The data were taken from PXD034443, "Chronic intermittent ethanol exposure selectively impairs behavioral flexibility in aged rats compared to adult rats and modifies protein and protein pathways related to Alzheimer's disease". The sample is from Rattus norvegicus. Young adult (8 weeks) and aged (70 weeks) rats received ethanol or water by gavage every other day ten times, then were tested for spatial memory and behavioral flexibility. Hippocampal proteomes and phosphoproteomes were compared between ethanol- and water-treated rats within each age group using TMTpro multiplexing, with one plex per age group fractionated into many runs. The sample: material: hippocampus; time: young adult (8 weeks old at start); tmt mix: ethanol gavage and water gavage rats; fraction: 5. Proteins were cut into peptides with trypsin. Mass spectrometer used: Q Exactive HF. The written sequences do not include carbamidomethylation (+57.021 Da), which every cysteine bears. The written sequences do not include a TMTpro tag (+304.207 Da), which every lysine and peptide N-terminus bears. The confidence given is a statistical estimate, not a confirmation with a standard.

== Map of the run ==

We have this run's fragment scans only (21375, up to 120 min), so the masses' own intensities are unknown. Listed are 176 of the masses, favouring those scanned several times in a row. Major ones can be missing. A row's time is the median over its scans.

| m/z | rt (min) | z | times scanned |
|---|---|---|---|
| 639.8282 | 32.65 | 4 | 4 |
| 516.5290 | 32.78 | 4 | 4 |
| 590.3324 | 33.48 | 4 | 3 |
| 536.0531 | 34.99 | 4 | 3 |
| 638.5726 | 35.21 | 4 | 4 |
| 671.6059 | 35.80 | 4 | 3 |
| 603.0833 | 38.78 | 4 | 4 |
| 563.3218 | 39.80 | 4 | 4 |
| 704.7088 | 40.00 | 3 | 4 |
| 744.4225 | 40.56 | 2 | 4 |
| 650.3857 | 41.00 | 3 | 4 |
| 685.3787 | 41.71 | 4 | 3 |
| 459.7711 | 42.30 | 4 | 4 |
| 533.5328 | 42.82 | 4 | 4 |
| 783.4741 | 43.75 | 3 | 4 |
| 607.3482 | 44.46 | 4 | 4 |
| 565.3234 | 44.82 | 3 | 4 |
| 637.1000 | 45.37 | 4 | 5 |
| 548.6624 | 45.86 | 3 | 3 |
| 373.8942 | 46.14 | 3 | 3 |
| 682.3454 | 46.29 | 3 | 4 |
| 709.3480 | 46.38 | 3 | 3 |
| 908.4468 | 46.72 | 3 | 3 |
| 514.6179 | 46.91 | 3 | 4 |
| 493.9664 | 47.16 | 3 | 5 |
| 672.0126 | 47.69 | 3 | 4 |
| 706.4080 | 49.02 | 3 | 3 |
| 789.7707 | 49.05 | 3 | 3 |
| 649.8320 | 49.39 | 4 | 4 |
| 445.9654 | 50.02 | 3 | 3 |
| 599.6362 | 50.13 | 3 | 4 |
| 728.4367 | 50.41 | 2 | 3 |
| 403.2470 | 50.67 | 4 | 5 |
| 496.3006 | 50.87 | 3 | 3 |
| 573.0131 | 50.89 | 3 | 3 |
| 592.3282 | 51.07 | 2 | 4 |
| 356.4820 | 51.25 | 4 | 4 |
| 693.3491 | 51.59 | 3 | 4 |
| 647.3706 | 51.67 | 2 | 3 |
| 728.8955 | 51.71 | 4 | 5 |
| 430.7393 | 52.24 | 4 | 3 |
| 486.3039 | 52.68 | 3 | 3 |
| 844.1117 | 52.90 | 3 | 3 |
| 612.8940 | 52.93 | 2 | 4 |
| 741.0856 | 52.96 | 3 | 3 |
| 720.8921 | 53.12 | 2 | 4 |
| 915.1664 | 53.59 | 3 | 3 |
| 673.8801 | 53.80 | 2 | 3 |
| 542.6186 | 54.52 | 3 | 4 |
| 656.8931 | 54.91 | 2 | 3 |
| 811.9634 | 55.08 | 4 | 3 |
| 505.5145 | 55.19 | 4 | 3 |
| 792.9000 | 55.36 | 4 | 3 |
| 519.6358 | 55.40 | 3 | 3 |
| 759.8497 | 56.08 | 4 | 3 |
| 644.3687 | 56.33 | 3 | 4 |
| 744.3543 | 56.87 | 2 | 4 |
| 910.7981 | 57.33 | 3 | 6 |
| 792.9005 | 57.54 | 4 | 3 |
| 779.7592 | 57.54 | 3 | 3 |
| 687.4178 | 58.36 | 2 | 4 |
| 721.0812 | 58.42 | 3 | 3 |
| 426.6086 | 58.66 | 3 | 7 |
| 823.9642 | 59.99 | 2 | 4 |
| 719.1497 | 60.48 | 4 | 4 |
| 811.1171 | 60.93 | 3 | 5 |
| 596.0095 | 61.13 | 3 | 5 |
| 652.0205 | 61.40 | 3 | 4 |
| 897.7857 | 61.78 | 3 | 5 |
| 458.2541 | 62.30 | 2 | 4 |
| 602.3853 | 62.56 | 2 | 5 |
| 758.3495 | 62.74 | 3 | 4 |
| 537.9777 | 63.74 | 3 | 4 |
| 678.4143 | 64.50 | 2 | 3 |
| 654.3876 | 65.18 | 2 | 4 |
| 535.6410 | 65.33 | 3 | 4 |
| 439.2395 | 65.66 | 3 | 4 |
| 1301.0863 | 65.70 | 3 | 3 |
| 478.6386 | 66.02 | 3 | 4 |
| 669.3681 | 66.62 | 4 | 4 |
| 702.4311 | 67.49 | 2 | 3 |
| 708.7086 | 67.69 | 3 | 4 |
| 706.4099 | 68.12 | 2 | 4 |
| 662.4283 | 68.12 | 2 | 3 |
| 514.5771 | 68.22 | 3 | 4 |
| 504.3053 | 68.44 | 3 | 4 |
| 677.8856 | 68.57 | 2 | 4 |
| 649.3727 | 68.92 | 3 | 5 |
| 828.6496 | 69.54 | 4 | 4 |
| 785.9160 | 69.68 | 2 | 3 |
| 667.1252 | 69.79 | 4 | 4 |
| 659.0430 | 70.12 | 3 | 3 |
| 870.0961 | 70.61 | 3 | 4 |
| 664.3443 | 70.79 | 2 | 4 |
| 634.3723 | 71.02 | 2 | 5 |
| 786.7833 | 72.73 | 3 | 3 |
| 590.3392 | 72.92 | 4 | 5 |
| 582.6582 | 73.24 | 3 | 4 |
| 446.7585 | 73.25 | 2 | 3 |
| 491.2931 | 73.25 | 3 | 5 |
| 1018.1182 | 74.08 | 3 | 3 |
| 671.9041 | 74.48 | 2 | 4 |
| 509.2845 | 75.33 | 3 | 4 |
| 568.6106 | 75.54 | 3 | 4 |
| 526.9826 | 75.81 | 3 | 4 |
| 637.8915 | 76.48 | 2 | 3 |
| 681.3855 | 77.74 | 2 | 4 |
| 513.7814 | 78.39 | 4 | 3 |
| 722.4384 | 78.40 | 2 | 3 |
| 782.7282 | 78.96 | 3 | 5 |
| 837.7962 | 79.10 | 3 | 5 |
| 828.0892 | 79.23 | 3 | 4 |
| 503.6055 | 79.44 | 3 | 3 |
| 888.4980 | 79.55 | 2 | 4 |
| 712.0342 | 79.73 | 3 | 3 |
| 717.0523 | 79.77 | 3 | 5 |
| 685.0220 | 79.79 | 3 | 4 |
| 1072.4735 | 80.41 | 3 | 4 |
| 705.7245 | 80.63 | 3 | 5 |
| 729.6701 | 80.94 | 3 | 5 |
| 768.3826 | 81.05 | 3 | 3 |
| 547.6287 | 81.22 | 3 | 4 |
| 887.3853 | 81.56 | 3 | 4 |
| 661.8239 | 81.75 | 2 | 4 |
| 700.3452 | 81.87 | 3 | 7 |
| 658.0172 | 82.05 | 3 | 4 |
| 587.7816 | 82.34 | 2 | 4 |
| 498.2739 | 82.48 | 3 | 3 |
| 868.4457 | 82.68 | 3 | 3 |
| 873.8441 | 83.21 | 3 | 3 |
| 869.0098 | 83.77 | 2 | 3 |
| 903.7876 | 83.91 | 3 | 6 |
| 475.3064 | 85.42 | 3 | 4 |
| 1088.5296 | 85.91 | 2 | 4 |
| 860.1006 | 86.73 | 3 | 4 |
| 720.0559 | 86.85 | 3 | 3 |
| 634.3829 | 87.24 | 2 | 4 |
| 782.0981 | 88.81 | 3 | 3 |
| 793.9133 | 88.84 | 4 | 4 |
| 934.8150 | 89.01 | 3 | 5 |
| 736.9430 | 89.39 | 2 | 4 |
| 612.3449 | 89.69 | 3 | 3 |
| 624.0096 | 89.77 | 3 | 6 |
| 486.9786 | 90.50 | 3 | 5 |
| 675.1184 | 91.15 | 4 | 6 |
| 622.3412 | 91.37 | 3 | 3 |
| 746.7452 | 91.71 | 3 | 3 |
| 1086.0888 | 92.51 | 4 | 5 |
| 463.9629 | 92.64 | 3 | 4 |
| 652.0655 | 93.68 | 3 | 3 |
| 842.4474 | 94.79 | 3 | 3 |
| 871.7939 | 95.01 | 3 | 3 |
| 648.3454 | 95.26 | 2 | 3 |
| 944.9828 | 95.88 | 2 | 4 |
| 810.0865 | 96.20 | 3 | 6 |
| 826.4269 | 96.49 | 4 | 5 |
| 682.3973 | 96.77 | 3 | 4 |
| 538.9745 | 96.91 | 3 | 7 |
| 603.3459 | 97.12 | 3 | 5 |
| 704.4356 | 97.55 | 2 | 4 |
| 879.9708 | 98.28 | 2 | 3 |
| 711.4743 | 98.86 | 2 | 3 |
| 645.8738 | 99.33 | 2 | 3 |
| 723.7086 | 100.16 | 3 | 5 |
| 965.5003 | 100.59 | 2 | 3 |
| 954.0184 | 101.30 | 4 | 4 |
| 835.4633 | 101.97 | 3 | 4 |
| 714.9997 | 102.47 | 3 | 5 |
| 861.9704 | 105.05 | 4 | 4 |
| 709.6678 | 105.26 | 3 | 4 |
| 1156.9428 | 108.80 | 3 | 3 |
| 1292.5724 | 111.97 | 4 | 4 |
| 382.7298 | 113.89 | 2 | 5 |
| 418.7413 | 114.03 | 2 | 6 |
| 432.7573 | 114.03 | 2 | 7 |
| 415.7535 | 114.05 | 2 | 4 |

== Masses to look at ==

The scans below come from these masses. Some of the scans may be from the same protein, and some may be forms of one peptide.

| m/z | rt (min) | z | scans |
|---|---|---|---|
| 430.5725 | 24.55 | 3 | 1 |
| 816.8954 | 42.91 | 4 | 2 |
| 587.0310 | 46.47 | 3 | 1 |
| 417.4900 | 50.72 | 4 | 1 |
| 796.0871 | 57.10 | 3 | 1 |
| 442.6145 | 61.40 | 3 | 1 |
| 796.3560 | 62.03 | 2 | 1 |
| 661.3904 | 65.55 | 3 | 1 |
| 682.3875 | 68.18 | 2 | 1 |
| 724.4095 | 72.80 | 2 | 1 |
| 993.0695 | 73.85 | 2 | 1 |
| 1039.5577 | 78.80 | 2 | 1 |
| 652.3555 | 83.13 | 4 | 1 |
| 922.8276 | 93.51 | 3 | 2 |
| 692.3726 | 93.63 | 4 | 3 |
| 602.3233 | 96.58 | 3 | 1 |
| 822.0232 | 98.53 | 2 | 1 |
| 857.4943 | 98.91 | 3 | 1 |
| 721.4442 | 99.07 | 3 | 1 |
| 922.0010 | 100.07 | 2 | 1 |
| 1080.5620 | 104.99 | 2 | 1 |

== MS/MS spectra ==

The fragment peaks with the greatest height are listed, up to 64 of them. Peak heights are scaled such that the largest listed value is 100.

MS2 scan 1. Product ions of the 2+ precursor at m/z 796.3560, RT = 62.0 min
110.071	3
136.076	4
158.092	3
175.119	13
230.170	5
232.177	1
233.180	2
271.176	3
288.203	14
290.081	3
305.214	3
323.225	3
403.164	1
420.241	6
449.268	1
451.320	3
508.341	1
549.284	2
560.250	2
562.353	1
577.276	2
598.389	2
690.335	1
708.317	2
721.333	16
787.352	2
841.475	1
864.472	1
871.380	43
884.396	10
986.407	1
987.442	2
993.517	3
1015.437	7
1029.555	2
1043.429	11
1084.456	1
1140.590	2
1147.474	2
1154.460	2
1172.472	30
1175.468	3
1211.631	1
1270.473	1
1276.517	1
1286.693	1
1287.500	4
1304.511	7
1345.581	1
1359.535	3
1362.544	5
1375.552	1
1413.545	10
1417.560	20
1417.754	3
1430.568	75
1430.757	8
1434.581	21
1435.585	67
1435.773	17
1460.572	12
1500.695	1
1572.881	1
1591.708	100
Assigned peaks: 175.119 y1 +R, 288.203 y2 +L, 577.276 y4 +CE, 708.317 y5 +M, 871.380 y6 +Y, 986.407 y7 +D, 1043.429 y8 +G, 1172.472 y9 +E, 420.241 b1 +D, 549.284 b2 +E, 721.333 b4 +GD, 884.396 b5 +Y, 1015.437 b6 +M, 1175.468 b7 +C, 1304.511 b8 +E, 158.092 y1-NH3, 271.176 y2-NH3, 560.250 y4-NH3, 1154.460 y9-H2O, 987.442 a6, 1147.474 a7, 1276.517 a8, 787.352 p-H2O^2, 1591.708 p, 403.164 int CEL, 136.076 immonium Y, 305.214 whole tag
Putative peptide: DEGDYMCELR 0.99
From: Thy-1 membrane glycoprotein (Thy1, P01830)

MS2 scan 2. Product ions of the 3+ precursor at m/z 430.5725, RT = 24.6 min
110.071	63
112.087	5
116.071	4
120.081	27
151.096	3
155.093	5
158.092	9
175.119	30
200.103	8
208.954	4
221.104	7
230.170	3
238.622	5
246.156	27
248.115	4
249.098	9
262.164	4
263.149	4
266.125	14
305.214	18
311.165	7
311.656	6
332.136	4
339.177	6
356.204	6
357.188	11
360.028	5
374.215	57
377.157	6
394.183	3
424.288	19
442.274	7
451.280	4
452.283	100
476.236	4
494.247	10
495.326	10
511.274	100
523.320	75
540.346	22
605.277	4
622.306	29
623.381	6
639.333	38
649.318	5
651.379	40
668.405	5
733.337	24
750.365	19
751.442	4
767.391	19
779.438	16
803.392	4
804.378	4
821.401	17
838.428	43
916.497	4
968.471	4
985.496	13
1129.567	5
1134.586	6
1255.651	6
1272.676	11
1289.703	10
Assigned peaks: 175.119 y1 +R, 246.156 y2 +A, 374.215 y3 +Q, 511.274 y4 +H, 639.333 y5 +Q, 767.391 y6 +Q, 838.428 y7 +A, 452.283 b1 +F, 523.320 b2 +A, 651.379 b3 +Q, 779.438 b4 +Q, 916.497 b5 +H, 158.092 y1-NH3, 356.204 y3-H2O, 357.188 y3-NH3, 494.247 y4-NH3, 622.306 y5-NH3, 311.656 y5-NH3^2, 750.365 y6-NH3, 821.401 y7-NH3, 424.288 a1, 495.326 a2, 623.381 a3, 751.442 a4, 1289.703 p, 200.103 int AQ, 266.125 int QH, 394.183 int QQH, 110.071 immonium H, 112.087 immonium R-NH3, 120.081 immonium F, 305.214 whole tag
Putative peptide: FAQQHQAR 0.99
From: NADH dehydrogenase [ubiquinone] flavoprotein 1, mitochondrial (Ndufv1, A0A8I6ALF5)

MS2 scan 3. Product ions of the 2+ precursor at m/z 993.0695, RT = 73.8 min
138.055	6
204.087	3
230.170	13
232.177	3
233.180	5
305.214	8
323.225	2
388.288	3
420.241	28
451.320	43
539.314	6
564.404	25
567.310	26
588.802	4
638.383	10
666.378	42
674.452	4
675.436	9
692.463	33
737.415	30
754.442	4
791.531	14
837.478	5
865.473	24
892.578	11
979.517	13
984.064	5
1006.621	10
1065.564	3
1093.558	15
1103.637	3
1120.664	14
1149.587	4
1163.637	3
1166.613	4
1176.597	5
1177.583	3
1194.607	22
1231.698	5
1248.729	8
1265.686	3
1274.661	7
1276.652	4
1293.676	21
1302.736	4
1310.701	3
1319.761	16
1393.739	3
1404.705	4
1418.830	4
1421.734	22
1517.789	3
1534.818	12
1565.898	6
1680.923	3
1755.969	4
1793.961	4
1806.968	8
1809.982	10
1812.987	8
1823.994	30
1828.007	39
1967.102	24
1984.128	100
Assigned peaks: 451.320 y1 +K, 564.404 y2 +I, 692.463 y3 +Q, 791.531 y4 +V, 892.578 y5 +T, 1006.621 y6 +N, 1120.664 y7 +N, 1248.729 y8 +Q, 1319.761 y9 +A, 1418.830 y10 +V, 1565.898 y11 +F, 420.241 b1 +D, 567.310 b2 +F, 666.378 b3 +V, 737.415 b4 +A, 865.473 b5 +Q, 979.517 b6 +N, 1093.558 b7 +N, 1194.607 b8 +T, 1293.676 b9 +V, 1421.734 b10 +Q, 1534.818 b11 +I, 674.452 y3-H2O, 675.436 y3-NH3, 1103.637 y7-NH3, 1231.698 y8-NH3, 1302.736 y9-NH3, 1176.597 b8-H2O, 1177.583 b8-NH3, 1276.652 b9-NH3, 1404.705 b10-NH3, 1517.789 b11-NH3, 539.314 a2, 638.383 a3, 837.478 a5, 1065.564 a7, 1166.613 a8, 1265.686 a9, 1393.739 a10, 984.064 p-H2O^2, 305.214 whole tag
Putative peptide: DFVAQNNTVQIK 0.99
From: Protein VAC14 homolog (Vac14, Q80W92)

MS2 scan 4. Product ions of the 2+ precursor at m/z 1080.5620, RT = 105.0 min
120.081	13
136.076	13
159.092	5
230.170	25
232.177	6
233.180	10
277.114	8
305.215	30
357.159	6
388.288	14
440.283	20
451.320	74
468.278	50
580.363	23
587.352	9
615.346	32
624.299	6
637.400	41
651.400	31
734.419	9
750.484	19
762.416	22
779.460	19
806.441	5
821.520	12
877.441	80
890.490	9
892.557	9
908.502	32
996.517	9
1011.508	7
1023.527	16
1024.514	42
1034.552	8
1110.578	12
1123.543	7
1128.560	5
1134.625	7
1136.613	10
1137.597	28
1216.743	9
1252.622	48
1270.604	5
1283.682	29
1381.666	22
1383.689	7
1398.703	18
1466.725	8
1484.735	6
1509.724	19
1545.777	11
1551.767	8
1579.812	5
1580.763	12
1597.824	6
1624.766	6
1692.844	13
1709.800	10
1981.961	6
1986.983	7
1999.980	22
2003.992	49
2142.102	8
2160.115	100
Assigned peaks: 451.320 y1 +K, 580.363 y2 +E, 651.400 y3 +A, 779.460 y4 +Q, 908.502 y5 +E, 1023.527 y6 +D, 1136.613 y7 +L, 1283.682 y8 +F, 1398.703 y9 +D, 1545.777 y10 +F, 1692.844 y11 +F, 468.278 b1 +Y, 615.346 b2 +F, 762.416 b3 +F, 877.441 b4 +D, 1024.514 b5 +F, 1137.597 b6 +L, 1252.622 b7 +D, 1381.666 b8 +E, 1509.724 b9 +Q, 1580.763 b10 +A, 1709.800 b11 +E, 890.490 y5-H2O, 440.283 a1, 587.352 a2, 734.419 a3, 996.517 a5, 2160.115 p, 120.081 immonium F, 136.076 immonium Y, 305.215 whole tag
Putative peptide: YFFDFLDEQAEK 0.99
From: Plexin-B2 (Plxnb2, A6K7K6)

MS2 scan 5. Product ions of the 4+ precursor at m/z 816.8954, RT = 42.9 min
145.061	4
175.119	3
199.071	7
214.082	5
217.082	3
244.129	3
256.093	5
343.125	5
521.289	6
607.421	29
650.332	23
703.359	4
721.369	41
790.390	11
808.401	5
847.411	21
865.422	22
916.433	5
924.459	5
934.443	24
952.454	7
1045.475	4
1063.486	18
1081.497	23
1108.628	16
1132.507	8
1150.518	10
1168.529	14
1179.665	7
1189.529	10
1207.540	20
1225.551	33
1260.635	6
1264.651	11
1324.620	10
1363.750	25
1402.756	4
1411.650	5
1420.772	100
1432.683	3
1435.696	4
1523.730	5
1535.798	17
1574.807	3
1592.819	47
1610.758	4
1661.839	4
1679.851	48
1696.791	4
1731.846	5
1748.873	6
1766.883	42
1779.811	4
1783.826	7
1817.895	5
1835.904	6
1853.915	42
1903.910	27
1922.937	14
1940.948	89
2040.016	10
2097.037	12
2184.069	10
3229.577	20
Assigned peaks: 175.119 y1 +R, 607.421 y2 +K, 1108.628 y7, 1179.665 y8 +A, 1363.750 y10 +PS, 1420.772 y11 +G, 1535.798 y12 +D, 1592.819 y13 +G, 1679.851 y14 +S, 1766.883 y15 +S, 1853.915 y16 +S, 1940.948 y17 +S, 2040.016 y18 +V, 2097.037 y19 +G, 2184.069 y20 +S, 521.289 b2 +SE, 650.332 b3 +E, 721.369 b4 +A, 808.401 b5 +S, 865.422 b6 +G, 952.454 b7 +S, 1081.497 b8 +E, 1168.529 b9 +S, 1225.551 b10 +G, 1324.620 b11 +V, 1411.650 b12 +S, 1402.756 y11-H2O, 1574.807 y13-H2O, 1661.839 y14-H2O, 1748.873 y15-H2O, 1835.904 y16-H2O, 1922.937 y17-H2O, 703.359 b4-H2O, 790.390 b5-H2O, 847.411 b6-H2O, 934.443 b7-H2O, 1063.486 b8-H2O, 1150.518 b9-H2O, 1207.540 b10-H2O, 924.459 a7, 145.061 int SG, 199.071 int SE-H2O, 217.082 int SE, 244.129 int SGV
Putative peptide: SEEASGSESGVSSSSGDGPSAGSEIDKR 0.99
From: GRIP and coiled-coil domain-containing protein 1 (Gcc1, A6IEA5)

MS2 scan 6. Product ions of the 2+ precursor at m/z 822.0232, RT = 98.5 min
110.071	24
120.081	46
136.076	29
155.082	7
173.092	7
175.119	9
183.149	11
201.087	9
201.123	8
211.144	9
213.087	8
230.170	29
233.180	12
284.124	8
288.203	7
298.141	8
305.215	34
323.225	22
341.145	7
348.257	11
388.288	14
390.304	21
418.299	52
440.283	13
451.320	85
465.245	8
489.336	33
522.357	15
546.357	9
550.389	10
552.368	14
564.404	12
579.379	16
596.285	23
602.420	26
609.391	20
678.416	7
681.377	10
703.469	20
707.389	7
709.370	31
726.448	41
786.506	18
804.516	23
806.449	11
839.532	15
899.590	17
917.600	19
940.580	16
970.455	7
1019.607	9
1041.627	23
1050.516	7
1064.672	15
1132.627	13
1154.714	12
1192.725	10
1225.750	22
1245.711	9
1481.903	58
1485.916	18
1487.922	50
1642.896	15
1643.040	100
Assigned peaks: 451.320 y1 +K, 579.379 y2 +Q, 726.448 y3 +F, 839.532 y4 +I, 940.580 y5 +T, 1041.627 y6 +T, 1154.714 y7 +L, 1225.750 y8 +A, 418.299 b1 +I, 489.336 b2 +A, 602.420 b3 +L, 703.469 b4 +T, 804.516 b5 +T, 917.600 b6 +I, 1064.672 b7 +F, 1192.725 b8 +Q, 786.506 b5-H2O, 899.590 b6-H2O, 390.304 a1, 1643.040 p, 120.081 immonium F, 305.215 whole tag
Putative peptide: IALTTIFQK 0.99
From: Vacuolar protein sorting-associated protein 53 homolog (Vps53, A6HGU5)

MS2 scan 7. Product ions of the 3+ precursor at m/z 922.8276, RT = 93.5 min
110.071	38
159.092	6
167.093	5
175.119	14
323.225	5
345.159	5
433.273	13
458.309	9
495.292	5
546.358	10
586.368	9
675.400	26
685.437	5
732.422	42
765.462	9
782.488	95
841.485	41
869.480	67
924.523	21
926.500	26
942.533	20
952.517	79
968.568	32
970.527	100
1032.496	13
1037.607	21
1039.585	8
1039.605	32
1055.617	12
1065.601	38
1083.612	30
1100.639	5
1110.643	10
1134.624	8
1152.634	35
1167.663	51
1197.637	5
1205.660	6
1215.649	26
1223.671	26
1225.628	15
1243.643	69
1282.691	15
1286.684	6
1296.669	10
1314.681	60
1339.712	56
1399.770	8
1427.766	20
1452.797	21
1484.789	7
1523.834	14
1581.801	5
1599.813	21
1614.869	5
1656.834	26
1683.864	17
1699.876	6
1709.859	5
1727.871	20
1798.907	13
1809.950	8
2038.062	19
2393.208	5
Assigned peaks: 175.119 y1 +R, 458.309 y4 +GLI, 586.368 y5 +Q, 685.437 y6 +V, 782.488 y7 +P, 968.568 y8 +W, 1039.605 y9 +A, 1110.643 y10 +A, 1167.663 y11 +G, 1282.691 y12 +D, 1339.712 y13 +G, 1452.797 y14 +L, 1523.834 y15 +A, 1683.864 y16 +C, 433.273 b1 +Q, 546.358 b2 +I, 675.400 b3 +E, 732.422 b4 +G, 869.480 b5 +H, 970.527 b6 +T, 1083.612 b7 +I, 1243.643 b8 +C, 1314.681 b9 +A, 1427.766 b10 +L, 1484.789 b11 +G, 1599.813 b12 +D, 1656.834 b13 +G, 1727.871 b14 +A, 1798.907 b15 +A, 765.462 y7-NH3, 952.517 b6-H2O, 1065.601 b7-H2O, 1225.628 b8-H2O, 1581.801 b12-H2O, 1709.859 b14-H2O, 841.485 a5, 942.533 a6, 1055.617 a7, 1215.649 a8, 1286.684 a9, 1399.770 a10, 1699.876 a14, 345.159 int ICA, 495.292 int PVQGL, 110.071 immonium H, 159.092 immonium W
Putative peptide: QIEGHTICALGDGAAWPVQGLIR 0.99
From: NADH dehydrogenase [ubiquinone] flavoprotein 1, mitochondrial (Ndufv1, A0A8I6ALF5)

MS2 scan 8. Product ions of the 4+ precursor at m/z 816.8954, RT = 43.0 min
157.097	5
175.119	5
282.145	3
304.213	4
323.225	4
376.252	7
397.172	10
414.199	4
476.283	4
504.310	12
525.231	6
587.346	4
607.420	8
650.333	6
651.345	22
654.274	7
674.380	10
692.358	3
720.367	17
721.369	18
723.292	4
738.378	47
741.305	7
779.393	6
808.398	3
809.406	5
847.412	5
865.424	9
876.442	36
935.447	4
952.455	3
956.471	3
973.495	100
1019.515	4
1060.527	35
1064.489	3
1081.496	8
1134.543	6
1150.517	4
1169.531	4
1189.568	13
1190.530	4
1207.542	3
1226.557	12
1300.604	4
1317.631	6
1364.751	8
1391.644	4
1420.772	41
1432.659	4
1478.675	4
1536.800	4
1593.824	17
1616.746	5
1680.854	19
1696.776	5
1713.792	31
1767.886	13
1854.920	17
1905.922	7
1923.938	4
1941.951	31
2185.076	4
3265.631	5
Same precursor as scan 5 and at about the same time. The peaks in common include that scan's b4, b5, b6, b7, b8, y1, y2 and y11.
Assigned peaks: 175.119 y1 +R, 607.420 y2 +K, 304.213 y2^2, 1420.772 y11, 650.333 b3 +SEE, 721.369 b4 +A, 808.398 b5 +S, 865.424 b6 +G, 952.455 b7 +S, 1081.496 b8 +E, 1923.938 y17-NH3, 847.412 b6-H2O, 1150.517 b9-H2O, 1207.542 b10-H2O
Putative peptide: SEEASGSESGVSSSSGDGPSAGSEIDKR 0.90
From: GRIP and coiled-coil domain-containing protein 1 (Gcc1, A6IEA5)

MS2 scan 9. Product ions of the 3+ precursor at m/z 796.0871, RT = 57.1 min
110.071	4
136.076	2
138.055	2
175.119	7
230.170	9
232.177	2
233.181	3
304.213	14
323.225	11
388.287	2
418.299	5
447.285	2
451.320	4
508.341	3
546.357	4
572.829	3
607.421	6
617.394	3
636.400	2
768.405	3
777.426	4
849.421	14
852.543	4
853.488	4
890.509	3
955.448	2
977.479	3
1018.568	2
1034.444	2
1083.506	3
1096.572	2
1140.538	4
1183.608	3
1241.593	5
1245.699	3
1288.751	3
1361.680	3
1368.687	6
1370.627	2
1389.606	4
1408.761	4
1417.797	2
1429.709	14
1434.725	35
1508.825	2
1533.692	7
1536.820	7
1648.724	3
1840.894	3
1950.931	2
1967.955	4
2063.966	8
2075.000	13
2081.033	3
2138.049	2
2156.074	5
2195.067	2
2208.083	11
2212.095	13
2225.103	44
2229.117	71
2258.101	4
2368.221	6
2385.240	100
Assigned peaks: 175.119 y1 +R, 607.421 y2 +K, 304.213 y2^2, 853.488 y4 +MD, 1096.572 y7 +GAD, 1183.608 y8 +S, 1368.687 y10 +GQ, 1840.894 y14, 418.299 b1 +L, 546.357 b2 +Q, 617.394 b3 +A, 777.426 b4 +C, 890.509 b5 +L, 1018.568 b6 +Q, 1950.931 y15-H2O
Putative peptide: LQACLQGQSGADMDKR 0.99
From: SH3 domain-binding protein 1 (Sh3bp1, D3ZFJ3)

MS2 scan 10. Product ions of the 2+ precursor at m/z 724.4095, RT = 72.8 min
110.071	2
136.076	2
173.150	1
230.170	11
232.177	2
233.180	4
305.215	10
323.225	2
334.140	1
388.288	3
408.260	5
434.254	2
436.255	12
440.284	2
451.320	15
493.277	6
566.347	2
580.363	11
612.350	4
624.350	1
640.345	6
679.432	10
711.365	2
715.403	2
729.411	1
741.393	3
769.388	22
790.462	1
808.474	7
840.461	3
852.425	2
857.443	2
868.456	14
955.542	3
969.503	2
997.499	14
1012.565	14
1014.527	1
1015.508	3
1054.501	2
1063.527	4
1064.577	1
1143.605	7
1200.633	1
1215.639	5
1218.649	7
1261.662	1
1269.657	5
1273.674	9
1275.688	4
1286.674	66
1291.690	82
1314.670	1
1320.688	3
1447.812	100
Assigned peaks: 451.320 y1 +K, 580.363 y2 +E, 679.432 y3 +V, 808.474 y4 +E, 955.542 y5 +F, 1012.565 y6 +G, 436.255 b1 +M, 493.277 b2 +G, 640.345 b3 +F, 769.388 b4 +E, 868.456 b5 +V, 997.499 b6 +E, 790.462 y4-H2O, 408.260 a1, 612.350 a3, 741.393 a4, 840.461 a5, 969.503 a6, 715.403 p-H2O^2, 1447.812 p, 334.140 int GFE, 305.215 whole tag
Putative peptide: MGFEVEK 0.99
From: Ataxin-10 (Atxn10, Q9ER24)

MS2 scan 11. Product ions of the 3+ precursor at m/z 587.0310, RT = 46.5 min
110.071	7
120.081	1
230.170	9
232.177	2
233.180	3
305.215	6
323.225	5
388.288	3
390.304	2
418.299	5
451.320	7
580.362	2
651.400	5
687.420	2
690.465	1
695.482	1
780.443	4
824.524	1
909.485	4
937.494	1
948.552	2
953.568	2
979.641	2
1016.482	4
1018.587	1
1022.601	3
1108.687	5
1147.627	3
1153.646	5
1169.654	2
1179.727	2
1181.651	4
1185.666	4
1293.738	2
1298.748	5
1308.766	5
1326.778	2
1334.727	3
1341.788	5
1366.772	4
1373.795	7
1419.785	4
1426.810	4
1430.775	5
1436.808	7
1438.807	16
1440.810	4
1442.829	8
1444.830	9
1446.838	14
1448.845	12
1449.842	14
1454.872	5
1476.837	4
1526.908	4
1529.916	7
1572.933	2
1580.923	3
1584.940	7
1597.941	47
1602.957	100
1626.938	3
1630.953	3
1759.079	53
Assigned peaks: 451.320 y1 +K, 580.362 y2 +E, 651.400 y3 +A, 780.443 y4 +E, 909.485 y5 +E, 1341.788 y6 +K, 418.299 b1 +L, 979.641 b3 +KE, 1108.687 b4 +E, 1179.727 b5 +A, 1308.766 b6 +E, 390.304 a1, 1759.079 p, 305.215 whole tag
Putative peptide: LKEEAEK 0.90
From: DNA topoisomerase I, mitochondrial (Top1mt, Q6IM78)

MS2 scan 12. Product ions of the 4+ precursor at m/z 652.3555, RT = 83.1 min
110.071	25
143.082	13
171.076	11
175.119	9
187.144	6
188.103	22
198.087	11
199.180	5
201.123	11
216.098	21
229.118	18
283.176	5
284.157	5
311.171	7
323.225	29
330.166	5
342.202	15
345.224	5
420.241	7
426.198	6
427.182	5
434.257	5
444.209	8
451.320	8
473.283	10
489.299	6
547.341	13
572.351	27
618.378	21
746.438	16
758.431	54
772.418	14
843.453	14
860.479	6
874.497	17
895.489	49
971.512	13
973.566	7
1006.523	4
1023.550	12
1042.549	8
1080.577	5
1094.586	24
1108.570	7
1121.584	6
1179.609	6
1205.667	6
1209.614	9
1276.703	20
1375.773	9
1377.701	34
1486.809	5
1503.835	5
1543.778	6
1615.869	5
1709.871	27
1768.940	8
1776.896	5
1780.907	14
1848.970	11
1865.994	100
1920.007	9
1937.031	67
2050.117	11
Assigned peaks: 175.119 y1 +R, 345.224 y3 +GL, 473.283 y4 +Q, 572.351 y5 +V, 758.431 y6 +W, 895.489 y7 +H, 1023.550 y8 +Q, 1094.586 y9 +A, 1209.614 y10 +D, 1377.701 y12 +PA, 1848.970 b15, 1006.523 y8-NH3, 1543.778 y14-H2O, 330.166 int TLD, 342.202 int LDL, 110.071 immonium H
Putative peptide: NTLDLIAPSPADAQHWVQGLR 0.99
From: 1-phosphatidylinositol 4,5-bisphosphate phosphodiesterase delta-1 (Plcd1, P10688)

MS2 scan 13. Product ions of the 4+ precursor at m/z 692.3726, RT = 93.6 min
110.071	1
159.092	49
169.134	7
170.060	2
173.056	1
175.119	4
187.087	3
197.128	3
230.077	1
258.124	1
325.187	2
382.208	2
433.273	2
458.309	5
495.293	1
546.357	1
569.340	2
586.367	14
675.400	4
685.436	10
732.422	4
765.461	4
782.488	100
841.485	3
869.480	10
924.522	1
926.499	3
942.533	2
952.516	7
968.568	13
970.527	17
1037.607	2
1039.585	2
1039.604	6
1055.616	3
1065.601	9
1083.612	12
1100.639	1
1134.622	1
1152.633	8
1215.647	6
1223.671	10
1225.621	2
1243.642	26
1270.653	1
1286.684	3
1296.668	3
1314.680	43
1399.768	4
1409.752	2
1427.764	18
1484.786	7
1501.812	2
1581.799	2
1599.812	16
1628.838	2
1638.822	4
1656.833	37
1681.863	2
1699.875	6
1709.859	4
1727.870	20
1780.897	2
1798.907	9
Same neutral mass as scan 7, in a different charge state and at about the same time. Recurring here: scan 7's b15, y1, y4, y5, y6, y7, y8 and y9.
Assigned peaks: 175.119 y1 +R, 458.309 y4 +GLI, 586.367 y5 +Q, 685.436 y6 +V, 782.488 y7 +P, 968.568 y8 +W, 1039.604 y9 +A, 433.273 b1 +Q, 546.357 b2 +I, 675.400 b3 +E, 732.422 b4 +G, 869.480 b5 +H, 970.527 b6 +T, 1083.612 b7 +I, 1243.642 b8 +C, 1314.680 b9 +A, 1427.764 b10 +L, 1484.786 b11 +G, 1599.812 b12 +D, 1656.833 b13 +G, 1727.870 b14 +A, 1798.907 b15 +A, 569.340 y5-NH3, 765.461 y7-NH3, 952.516 b6-H2O, 1065.601 b7-H2O, 1225.621 b8-H2O, 1409.752 b10-H2O, 1581.799 b12-H2O, 1638.822 b13-H2O, 1709.859 b14-H2O, 1780.897 b15-H2O, 841.485 a5, 942.533 a6, 1055.616 a7, 1215.647 a8, 1286.684 a9, 1399.768 a10, 1628.838 a13, 1699.875 a14, 169.134 int PV-CO, 173.056 int GD, 197.128 int PV, 230.077 int GDG, 258.124 int AW, 325.187 int PVQ, 382.208 int PVQG, 495.293 int PVQGL, 110.071 immonium H, 159.092 immonium W
Putative peptide: QIEGHTICALGDGAAWPVQGLIR 0.99
From: NADH dehydrogenase [ubiquinone] flavoprotein 1, mitochondrial (Ndufv1, A0A8I6ALF5)

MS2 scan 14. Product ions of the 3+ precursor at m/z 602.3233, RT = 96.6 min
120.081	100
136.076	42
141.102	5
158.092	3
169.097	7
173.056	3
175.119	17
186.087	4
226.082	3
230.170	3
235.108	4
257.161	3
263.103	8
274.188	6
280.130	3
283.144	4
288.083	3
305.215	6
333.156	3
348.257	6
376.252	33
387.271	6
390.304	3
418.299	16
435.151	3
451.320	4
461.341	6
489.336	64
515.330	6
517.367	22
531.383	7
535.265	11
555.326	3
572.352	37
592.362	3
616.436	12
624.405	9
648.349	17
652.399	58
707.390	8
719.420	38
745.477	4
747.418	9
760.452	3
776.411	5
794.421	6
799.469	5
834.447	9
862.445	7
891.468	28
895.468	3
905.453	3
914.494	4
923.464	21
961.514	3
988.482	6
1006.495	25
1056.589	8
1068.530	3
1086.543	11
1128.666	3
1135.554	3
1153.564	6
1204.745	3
Assigned peaks: 175.119 y1 +R, 274.188 y2 +V, 387.271 y3 +I, 515.330 y4 +Q, 572.352 y5 +G, 719.420 y6 +F, 834.447 y7 +D, 891.468 y8 +G, 1006.495 y9 +D, 1153.564 y10 +F, 376.252 b1 +A, 489.336 b2 +I, 652.399 b3 +Y, 799.469 b4 +F, 914.494 b5 +D, 1086.543 b7 +GD, 158.092 y1-NH3, 257.161 y2-NH3, 555.326 y5-NH3, 988.482 y9-H2O, 1135.554 y10-H2O, 1068.530 b7-H2O, 348.257 a1, 461.341 a2, 624.405 a3, 173.056 int DG, 186.087 int GQ, 235.108 int FD-CO, 263.103 int FD, 288.083 int DGD, 333.156 int FGQ, 435.151 int FDGD, 120.081 immonium F, 136.076 immonium Y, 305.215 whole tag
Putative peptide: AIYFDGDFGQIVR 0.99
From: Elongation factor G, mitochondrial (Gfm1, Q07803)

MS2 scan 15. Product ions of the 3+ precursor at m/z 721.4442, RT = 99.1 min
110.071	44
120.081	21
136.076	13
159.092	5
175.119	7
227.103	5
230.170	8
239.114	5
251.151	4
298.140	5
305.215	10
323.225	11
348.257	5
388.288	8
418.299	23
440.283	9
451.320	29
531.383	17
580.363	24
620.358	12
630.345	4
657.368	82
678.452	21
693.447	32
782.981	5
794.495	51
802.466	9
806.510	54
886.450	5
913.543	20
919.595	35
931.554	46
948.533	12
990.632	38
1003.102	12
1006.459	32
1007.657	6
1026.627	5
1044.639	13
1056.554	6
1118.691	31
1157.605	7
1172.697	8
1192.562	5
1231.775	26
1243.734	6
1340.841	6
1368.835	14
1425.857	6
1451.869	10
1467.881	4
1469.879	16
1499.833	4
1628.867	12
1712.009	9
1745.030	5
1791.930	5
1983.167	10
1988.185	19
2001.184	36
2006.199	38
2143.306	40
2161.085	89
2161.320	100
Assigned peaks: 451.320 y1 +K, 580.363 y2 +E, 693.447 y3 +L, 794.495 y4 +T, 931.554 y5 +H, 1044.639 y6 +L, 1172.697 y7 +Q, 1243.734 y8 +A, 1745.030 y12, 418.299 b1 +L, 531.383 b2 +L, 678.452 b3 +F, 806.510 b4 +Q, 919.595 b5 +L, 990.632 b6 +A, 1118.691 b7 +Q, 1231.775 b8 +L, 1368.835 b9 +H, 1469.879 b10 +T, 1712.009 b12 +LE, 913.543 y5-H2O, 1026.627 y6-H2O, 1451.869 b10-H2O, 782.981 b11-H2O^2, 1340.841 a9, 239.114 int HT, 251.151 int LH, 110.071 immonium H, 120.081 immonium F, 305.215 whole tag
Putative peptide: LLFQLAQLHTLEK 0.99
From: MAU2 chromatid cohesion factor homolog (Mau2, D3Z8G8)

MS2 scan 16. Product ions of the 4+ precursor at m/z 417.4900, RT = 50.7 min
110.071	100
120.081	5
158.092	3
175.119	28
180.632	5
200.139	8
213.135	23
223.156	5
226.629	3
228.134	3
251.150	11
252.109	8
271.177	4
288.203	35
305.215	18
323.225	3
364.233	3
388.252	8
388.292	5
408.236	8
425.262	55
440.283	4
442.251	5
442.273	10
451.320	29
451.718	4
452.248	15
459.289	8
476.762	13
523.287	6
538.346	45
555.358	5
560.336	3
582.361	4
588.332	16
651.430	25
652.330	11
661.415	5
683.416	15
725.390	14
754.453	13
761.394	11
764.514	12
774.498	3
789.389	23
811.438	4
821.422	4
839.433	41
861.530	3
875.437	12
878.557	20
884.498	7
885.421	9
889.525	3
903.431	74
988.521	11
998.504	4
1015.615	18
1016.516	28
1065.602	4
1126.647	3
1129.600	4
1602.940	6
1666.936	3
Assigned peaks: 175.119 y1 +R, 288.203 y2 +L, 425.262 y3 +H, 213.135 y3^2, 538.346 y4 +L, 651.430 y5 +L, 764.514 y6 +L, 878.557 y7 +N, 1015.615 y8 +H, 452.248 b1 +M[+15.9949], 523.287 b2 +A, 652.330 b3 +E, 789.389 b4 +H, 903.431 b5 +N, 1016.516 b6 +L, 1129.600 b7 +L, 158.092 y1-NH3, 271.177 y2-NH3, 408.236 y3-NH3, 861.530 y7-NH3, 1126.647 y9-H2O, 459.289 b2-CH4SO, 588.332 b3-CH4SO, 725.390 b4-CH4SO, 839.433 b5-CH4SO, 885.421 b5-H2O, 998.504 b6-H2O, 1065.602 b7-CH4SO, 761.394 a4, 875.437 a5, 988.521 a6, 1666.936 p, 200.139 int NL-CO, 223.156 int LH-CO, 228.134 int NL, 251.150 int LH, 252.109 int HN, 364.233 int LLH, 110.071 immonium H, 305.215 whole tag
Putative peptide: M[+15.9949]AEHNLLLHLR 0.99
From: Endoribonuclease LACTB2 (Lactb2, Q561R9)

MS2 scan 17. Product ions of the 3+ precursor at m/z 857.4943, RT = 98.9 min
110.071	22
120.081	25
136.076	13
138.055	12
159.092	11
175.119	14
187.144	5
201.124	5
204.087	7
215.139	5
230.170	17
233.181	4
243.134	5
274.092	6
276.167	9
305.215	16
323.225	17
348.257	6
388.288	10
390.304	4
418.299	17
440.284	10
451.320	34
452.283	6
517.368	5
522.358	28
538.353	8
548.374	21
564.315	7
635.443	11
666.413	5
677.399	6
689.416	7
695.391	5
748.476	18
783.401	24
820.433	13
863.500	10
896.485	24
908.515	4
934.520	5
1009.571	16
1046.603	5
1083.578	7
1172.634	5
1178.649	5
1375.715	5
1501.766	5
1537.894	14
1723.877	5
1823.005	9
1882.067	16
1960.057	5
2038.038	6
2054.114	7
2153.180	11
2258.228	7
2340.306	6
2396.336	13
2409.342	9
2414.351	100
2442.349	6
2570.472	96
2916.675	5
Assigned peaks: 175.119 y1 +R, 748.476 y6, 863.500 y7 +D, 1882.067 y13, 2054.114 y15 +GD, 2153.180 y16 +V, 418.299 b1 +I, 517.368 b2 +V, 689.416 b4 +GD, 1823.005 b11, 390.304 a1, 2570.472 p, 120.081 immonium F, 305.215 whole tag
Putative peptide: IVGDEQLTKDDISIFLR 0.90
From: Ataxin-10 (Atxn10, Q9ER24)

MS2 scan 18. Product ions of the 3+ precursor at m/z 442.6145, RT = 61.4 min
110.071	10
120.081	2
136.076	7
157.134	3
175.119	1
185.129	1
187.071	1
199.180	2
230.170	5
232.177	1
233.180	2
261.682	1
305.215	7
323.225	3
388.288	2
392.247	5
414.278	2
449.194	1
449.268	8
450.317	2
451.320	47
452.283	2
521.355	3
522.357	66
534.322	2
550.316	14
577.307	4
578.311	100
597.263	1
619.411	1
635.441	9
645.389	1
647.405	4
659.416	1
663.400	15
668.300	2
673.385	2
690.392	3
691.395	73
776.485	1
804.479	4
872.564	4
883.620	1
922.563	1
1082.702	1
Assigned peaks: 451.320 y1 +K, 522.357 y2 +A, 261.682 y2^2, 635.441 y3 +L, 392.247 b1 +S, 449.268 b2 +G, 578.311 b3 +E, 691.395 b4 +L, 804.479 b5 +L, 673.385 b4-H2O, 550.316 a3, 663.400 a4, 776.485 a5, 157.134 int LA-CO, 185.129 int LA, 187.071 int GE, 305.215 whole tag
Putative peptide: SGELLAK 0.99
From: COP9 signalosome complex subunit 3 (Cops3, Q68FW9)

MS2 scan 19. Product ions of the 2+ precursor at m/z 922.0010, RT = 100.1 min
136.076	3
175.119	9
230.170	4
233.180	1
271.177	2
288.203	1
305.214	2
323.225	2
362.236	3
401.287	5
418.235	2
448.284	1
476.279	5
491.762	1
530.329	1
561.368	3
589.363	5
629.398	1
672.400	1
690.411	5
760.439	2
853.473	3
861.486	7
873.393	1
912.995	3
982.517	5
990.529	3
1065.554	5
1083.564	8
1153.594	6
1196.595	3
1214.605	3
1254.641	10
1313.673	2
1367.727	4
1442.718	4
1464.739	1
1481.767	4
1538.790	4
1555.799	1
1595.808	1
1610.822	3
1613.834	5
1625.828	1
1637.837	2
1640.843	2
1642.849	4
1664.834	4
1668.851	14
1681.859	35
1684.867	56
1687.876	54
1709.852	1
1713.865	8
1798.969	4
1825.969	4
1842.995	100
Assigned peaks: 175.119 y1 +R, 288.203 y2 +L, 401.287 y3 +I, 530.329 y4 +E, 629.398 y5 +V, 760.439 y6 +M, 861.486 y7 +T, 990.529 y8 +E, 1153.594 y9 +Y, 1254.641 y10 +T, 1367.727 y11 +I, 1481.767 y12 +N, 362.236 b1 +G, 476.279 b2 +N, 589.363 b3 +I, 690.411 b4 +T, 853.473 b5 +Y, 982.517 b6 +E, 1083.564 b7 +T, 1214.605 b8 +M, 1313.673 b9 +V, 1442.718 b10 +E, 1555.799 b11 +I, 271.177 y2-NH3, 1464.739 y12-NH3, 672.400 b4-H2O, 1065.554 b7-H2O, 1196.595 b8-H2O, 448.284 a2, 561.368 a3, 912.995 p-H2O^2, 1842.995 p, 136.076 immonium Y, 305.214 whole tag
Putative peptide: GNITYETMVEILR 0.99
From: Secernin 3 (Scrn3, A0A0G2K189)

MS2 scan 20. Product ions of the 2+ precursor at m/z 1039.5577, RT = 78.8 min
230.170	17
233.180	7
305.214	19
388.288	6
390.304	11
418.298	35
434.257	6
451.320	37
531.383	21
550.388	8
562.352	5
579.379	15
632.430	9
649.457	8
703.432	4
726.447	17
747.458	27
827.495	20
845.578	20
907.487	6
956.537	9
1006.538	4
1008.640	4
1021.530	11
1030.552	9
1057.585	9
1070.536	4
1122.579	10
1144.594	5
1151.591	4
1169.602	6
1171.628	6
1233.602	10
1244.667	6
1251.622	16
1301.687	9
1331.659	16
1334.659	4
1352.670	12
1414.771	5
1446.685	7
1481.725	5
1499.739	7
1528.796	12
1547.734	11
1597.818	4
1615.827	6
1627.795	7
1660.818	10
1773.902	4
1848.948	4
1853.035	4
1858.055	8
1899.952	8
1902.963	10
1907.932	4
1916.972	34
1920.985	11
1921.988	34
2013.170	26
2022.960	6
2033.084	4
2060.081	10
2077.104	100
Assigned peaks: 451.320 y1 +K, 579.379 y2 +Q, 726.447 y3 +F, 827.495 y4 +T, 956.537 y5 +E, 1057.585 y6 +T, 1171.628 y7 +N, 1331.659 y8 +C, 1446.685 y9 +D, 1547.734 y10 +T, 1660.818 y11 +L, 418.298 b1 +L, 531.383 b2 +L, 632.430 b3 +T, 747.458 b4 +D, 907.487 b5 +C, 1021.530 b6 +N, 1122.579 b7 +T, 1251.622 b8 +E, 1352.670 b9 +T, 1499.739 b10 +F, 1627.795 b11 +Q, 562.352 y2-NH3, 1233.602 b8-H2O, 1334.659 b9-H2O, 1481.725 b10-H2O, 390.304 a1, 1030.552 p-H2O^2, 305.214 whole tag
Putative peptide: LLTDCNTETFQK 0.99
From: Vacuolar protein sorting-associated protein 53 homolog (Vps53, A6HGU5)
Apparently also in the isolation window: EM[+15.9949]LSSTTYPVVVK/2 at m/z 1039.59, with 550.388 y2, 649.457 y3, 845.578 y5, 1008.640 y6, 1070.536 b7, 1528.796 b11

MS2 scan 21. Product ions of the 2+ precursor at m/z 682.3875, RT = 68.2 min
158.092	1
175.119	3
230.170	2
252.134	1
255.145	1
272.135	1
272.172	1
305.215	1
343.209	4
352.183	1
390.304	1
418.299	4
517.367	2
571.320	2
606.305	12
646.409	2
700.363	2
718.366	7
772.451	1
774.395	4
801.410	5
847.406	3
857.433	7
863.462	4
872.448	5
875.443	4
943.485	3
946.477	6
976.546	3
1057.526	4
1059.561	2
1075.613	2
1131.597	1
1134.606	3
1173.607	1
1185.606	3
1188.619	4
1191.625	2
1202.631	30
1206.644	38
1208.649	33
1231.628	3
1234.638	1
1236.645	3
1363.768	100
Assigned peaks: 175.119 y1 +R, 718.366 y7, 847.406 y8 +E, 946.477 y9 +V, 418.299 b1 +L, 517.367 b2 +V, 646.409 b3 +E, 863.462 b5 +GC, 976.546 b6 +L, 1075.613 b7 +V, 158.092 y1-NH3, 272.135 y3-NH3, 390.304 a1, 1363.768 p, 305.215 whole tag
Putative peptide: LVEGCLVGGR 0.90
From: NADH dehydrogenase [ubiquinone] flavoprotein 1, mitochondrial (Ndufv1, A0A8I6ALF5)

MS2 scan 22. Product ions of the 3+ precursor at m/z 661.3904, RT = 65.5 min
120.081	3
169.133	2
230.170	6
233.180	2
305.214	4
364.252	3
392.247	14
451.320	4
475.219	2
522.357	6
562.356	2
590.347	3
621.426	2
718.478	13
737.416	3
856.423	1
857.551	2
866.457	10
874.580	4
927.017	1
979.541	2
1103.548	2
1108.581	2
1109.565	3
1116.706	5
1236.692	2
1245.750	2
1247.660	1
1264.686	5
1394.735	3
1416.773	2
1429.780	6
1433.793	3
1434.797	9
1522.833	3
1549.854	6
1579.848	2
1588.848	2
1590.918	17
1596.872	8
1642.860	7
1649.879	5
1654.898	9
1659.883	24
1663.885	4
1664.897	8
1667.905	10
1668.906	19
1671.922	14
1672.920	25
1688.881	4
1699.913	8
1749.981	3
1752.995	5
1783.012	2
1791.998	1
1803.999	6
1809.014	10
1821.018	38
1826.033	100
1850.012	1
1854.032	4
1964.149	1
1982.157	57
Assigned peaks: 451.320 y1 +K, 522.357 y2 +A, 621.426 y3 +V, 718.478 y4 +P, 874.580 y5 +R, 1116.706 y7 +LE, 1245.750 y8 +E, 1590.918 y11 +PTF, 392.247 b1 +S, 590.347 b3 +PT, 737.416 b4 +F, 866.457 b5 +E, 979.541 b6 +L, 1108.581 b7 +E, 1264.686 b8 +R, 857.551 y5-NH3, 1247.660 b8-NH3, 364.252 a1, 562.356 a3, 1236.692 a8, 1982.157 p, 120.081 immonium F, 305.214 whole tag
Putative peptide: SPTFELERPVAK 0.99
From: Secernin 3 (Scrn3, A0A0G2K189)

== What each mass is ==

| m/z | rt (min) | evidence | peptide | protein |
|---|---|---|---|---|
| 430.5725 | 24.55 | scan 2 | FAQQHQAR | Ndufv1 |
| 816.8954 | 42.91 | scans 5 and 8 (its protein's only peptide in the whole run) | SEEASGSESGVSSSSGDGPSAGSEIDKR | Gcc1 (rests on one peptide) |
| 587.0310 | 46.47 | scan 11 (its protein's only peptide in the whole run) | LKEEAEK | Top1mt (rests on one peptide) |
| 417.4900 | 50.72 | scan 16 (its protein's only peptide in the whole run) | M[+15.9949]AEHNLLLHLR | Lactb2 (rests on one peptide) |
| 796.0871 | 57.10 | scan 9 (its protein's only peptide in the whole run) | LQACLQGQSGADMDKR | Sh3bp1 (rests on one peptide) |
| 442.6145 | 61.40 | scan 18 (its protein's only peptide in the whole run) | SGELLAK | Cops3 (rests on one peptide) |
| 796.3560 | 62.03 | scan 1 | DEGDYMCELR | Thy1 |
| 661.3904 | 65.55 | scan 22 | SPTFELERPVAK | Scrn3 |
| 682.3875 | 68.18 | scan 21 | LVEGCLVGGR | Ndufv1 |
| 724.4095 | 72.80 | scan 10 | MGFEVEK | Atxn10 |
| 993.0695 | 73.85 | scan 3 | DFVAQNNTVQIK | Vac14 |
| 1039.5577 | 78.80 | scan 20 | LLTDCNTETFQK | Vps53 |
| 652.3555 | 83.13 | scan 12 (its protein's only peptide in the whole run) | NTLDLIAPSPADAQHWVQGLR | Plcd1 (rests on one peptide) |
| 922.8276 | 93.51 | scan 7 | QIEGHTICALGDGAAWPVQGLIR | Ndufv1 |
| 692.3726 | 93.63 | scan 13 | QIEGHTICALGDGAAWPVQGLIR | Ndufv1 |
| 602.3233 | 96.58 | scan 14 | AIYFDGDFGQIVR | Gfm1 |
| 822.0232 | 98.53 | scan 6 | IALTTIFQK | Vps53 |
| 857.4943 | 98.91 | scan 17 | IVGDEQLTKDDISIFLR | Atxn10 |
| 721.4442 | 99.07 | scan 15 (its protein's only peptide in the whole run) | LLFQLAQLHTLEK | Mau2 (rests on one peptide) |
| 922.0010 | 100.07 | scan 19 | GNITYETMVEILR | Scrn3 |
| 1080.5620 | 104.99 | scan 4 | YFFDFLDEQAEK | Plxnb2 |

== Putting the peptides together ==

- Scans 2, 7, 13 and 21: 3 peptides of NADH dehydrogenase [ubiquinone] flavoprotein 1, mitochondrial (Ndufv1, A0A8I6ALF5). These scans cover residues 138-147, 418-440 and 453-460 of its 464 residues.
- Scans 6 and 20: 2 peptides of Vacuolar protein sorting-associated protein 53 homolog (Vps53, A6HGU5). These scans cover residues 495-503 and 760-771 of its 832 residues.
- Scans 10 and 17: 2 peptides of Ataxin-10 (Atxn10, Q9ER24). These scans cover residues 254-270 and 453-459 of its 475 residues.
- Scans 19 and 22: 2 peptides of Secernin 3 (Scrn3, A0A0G2K189). These scans cover residues 250-262 and 324-335 of its 418 residues.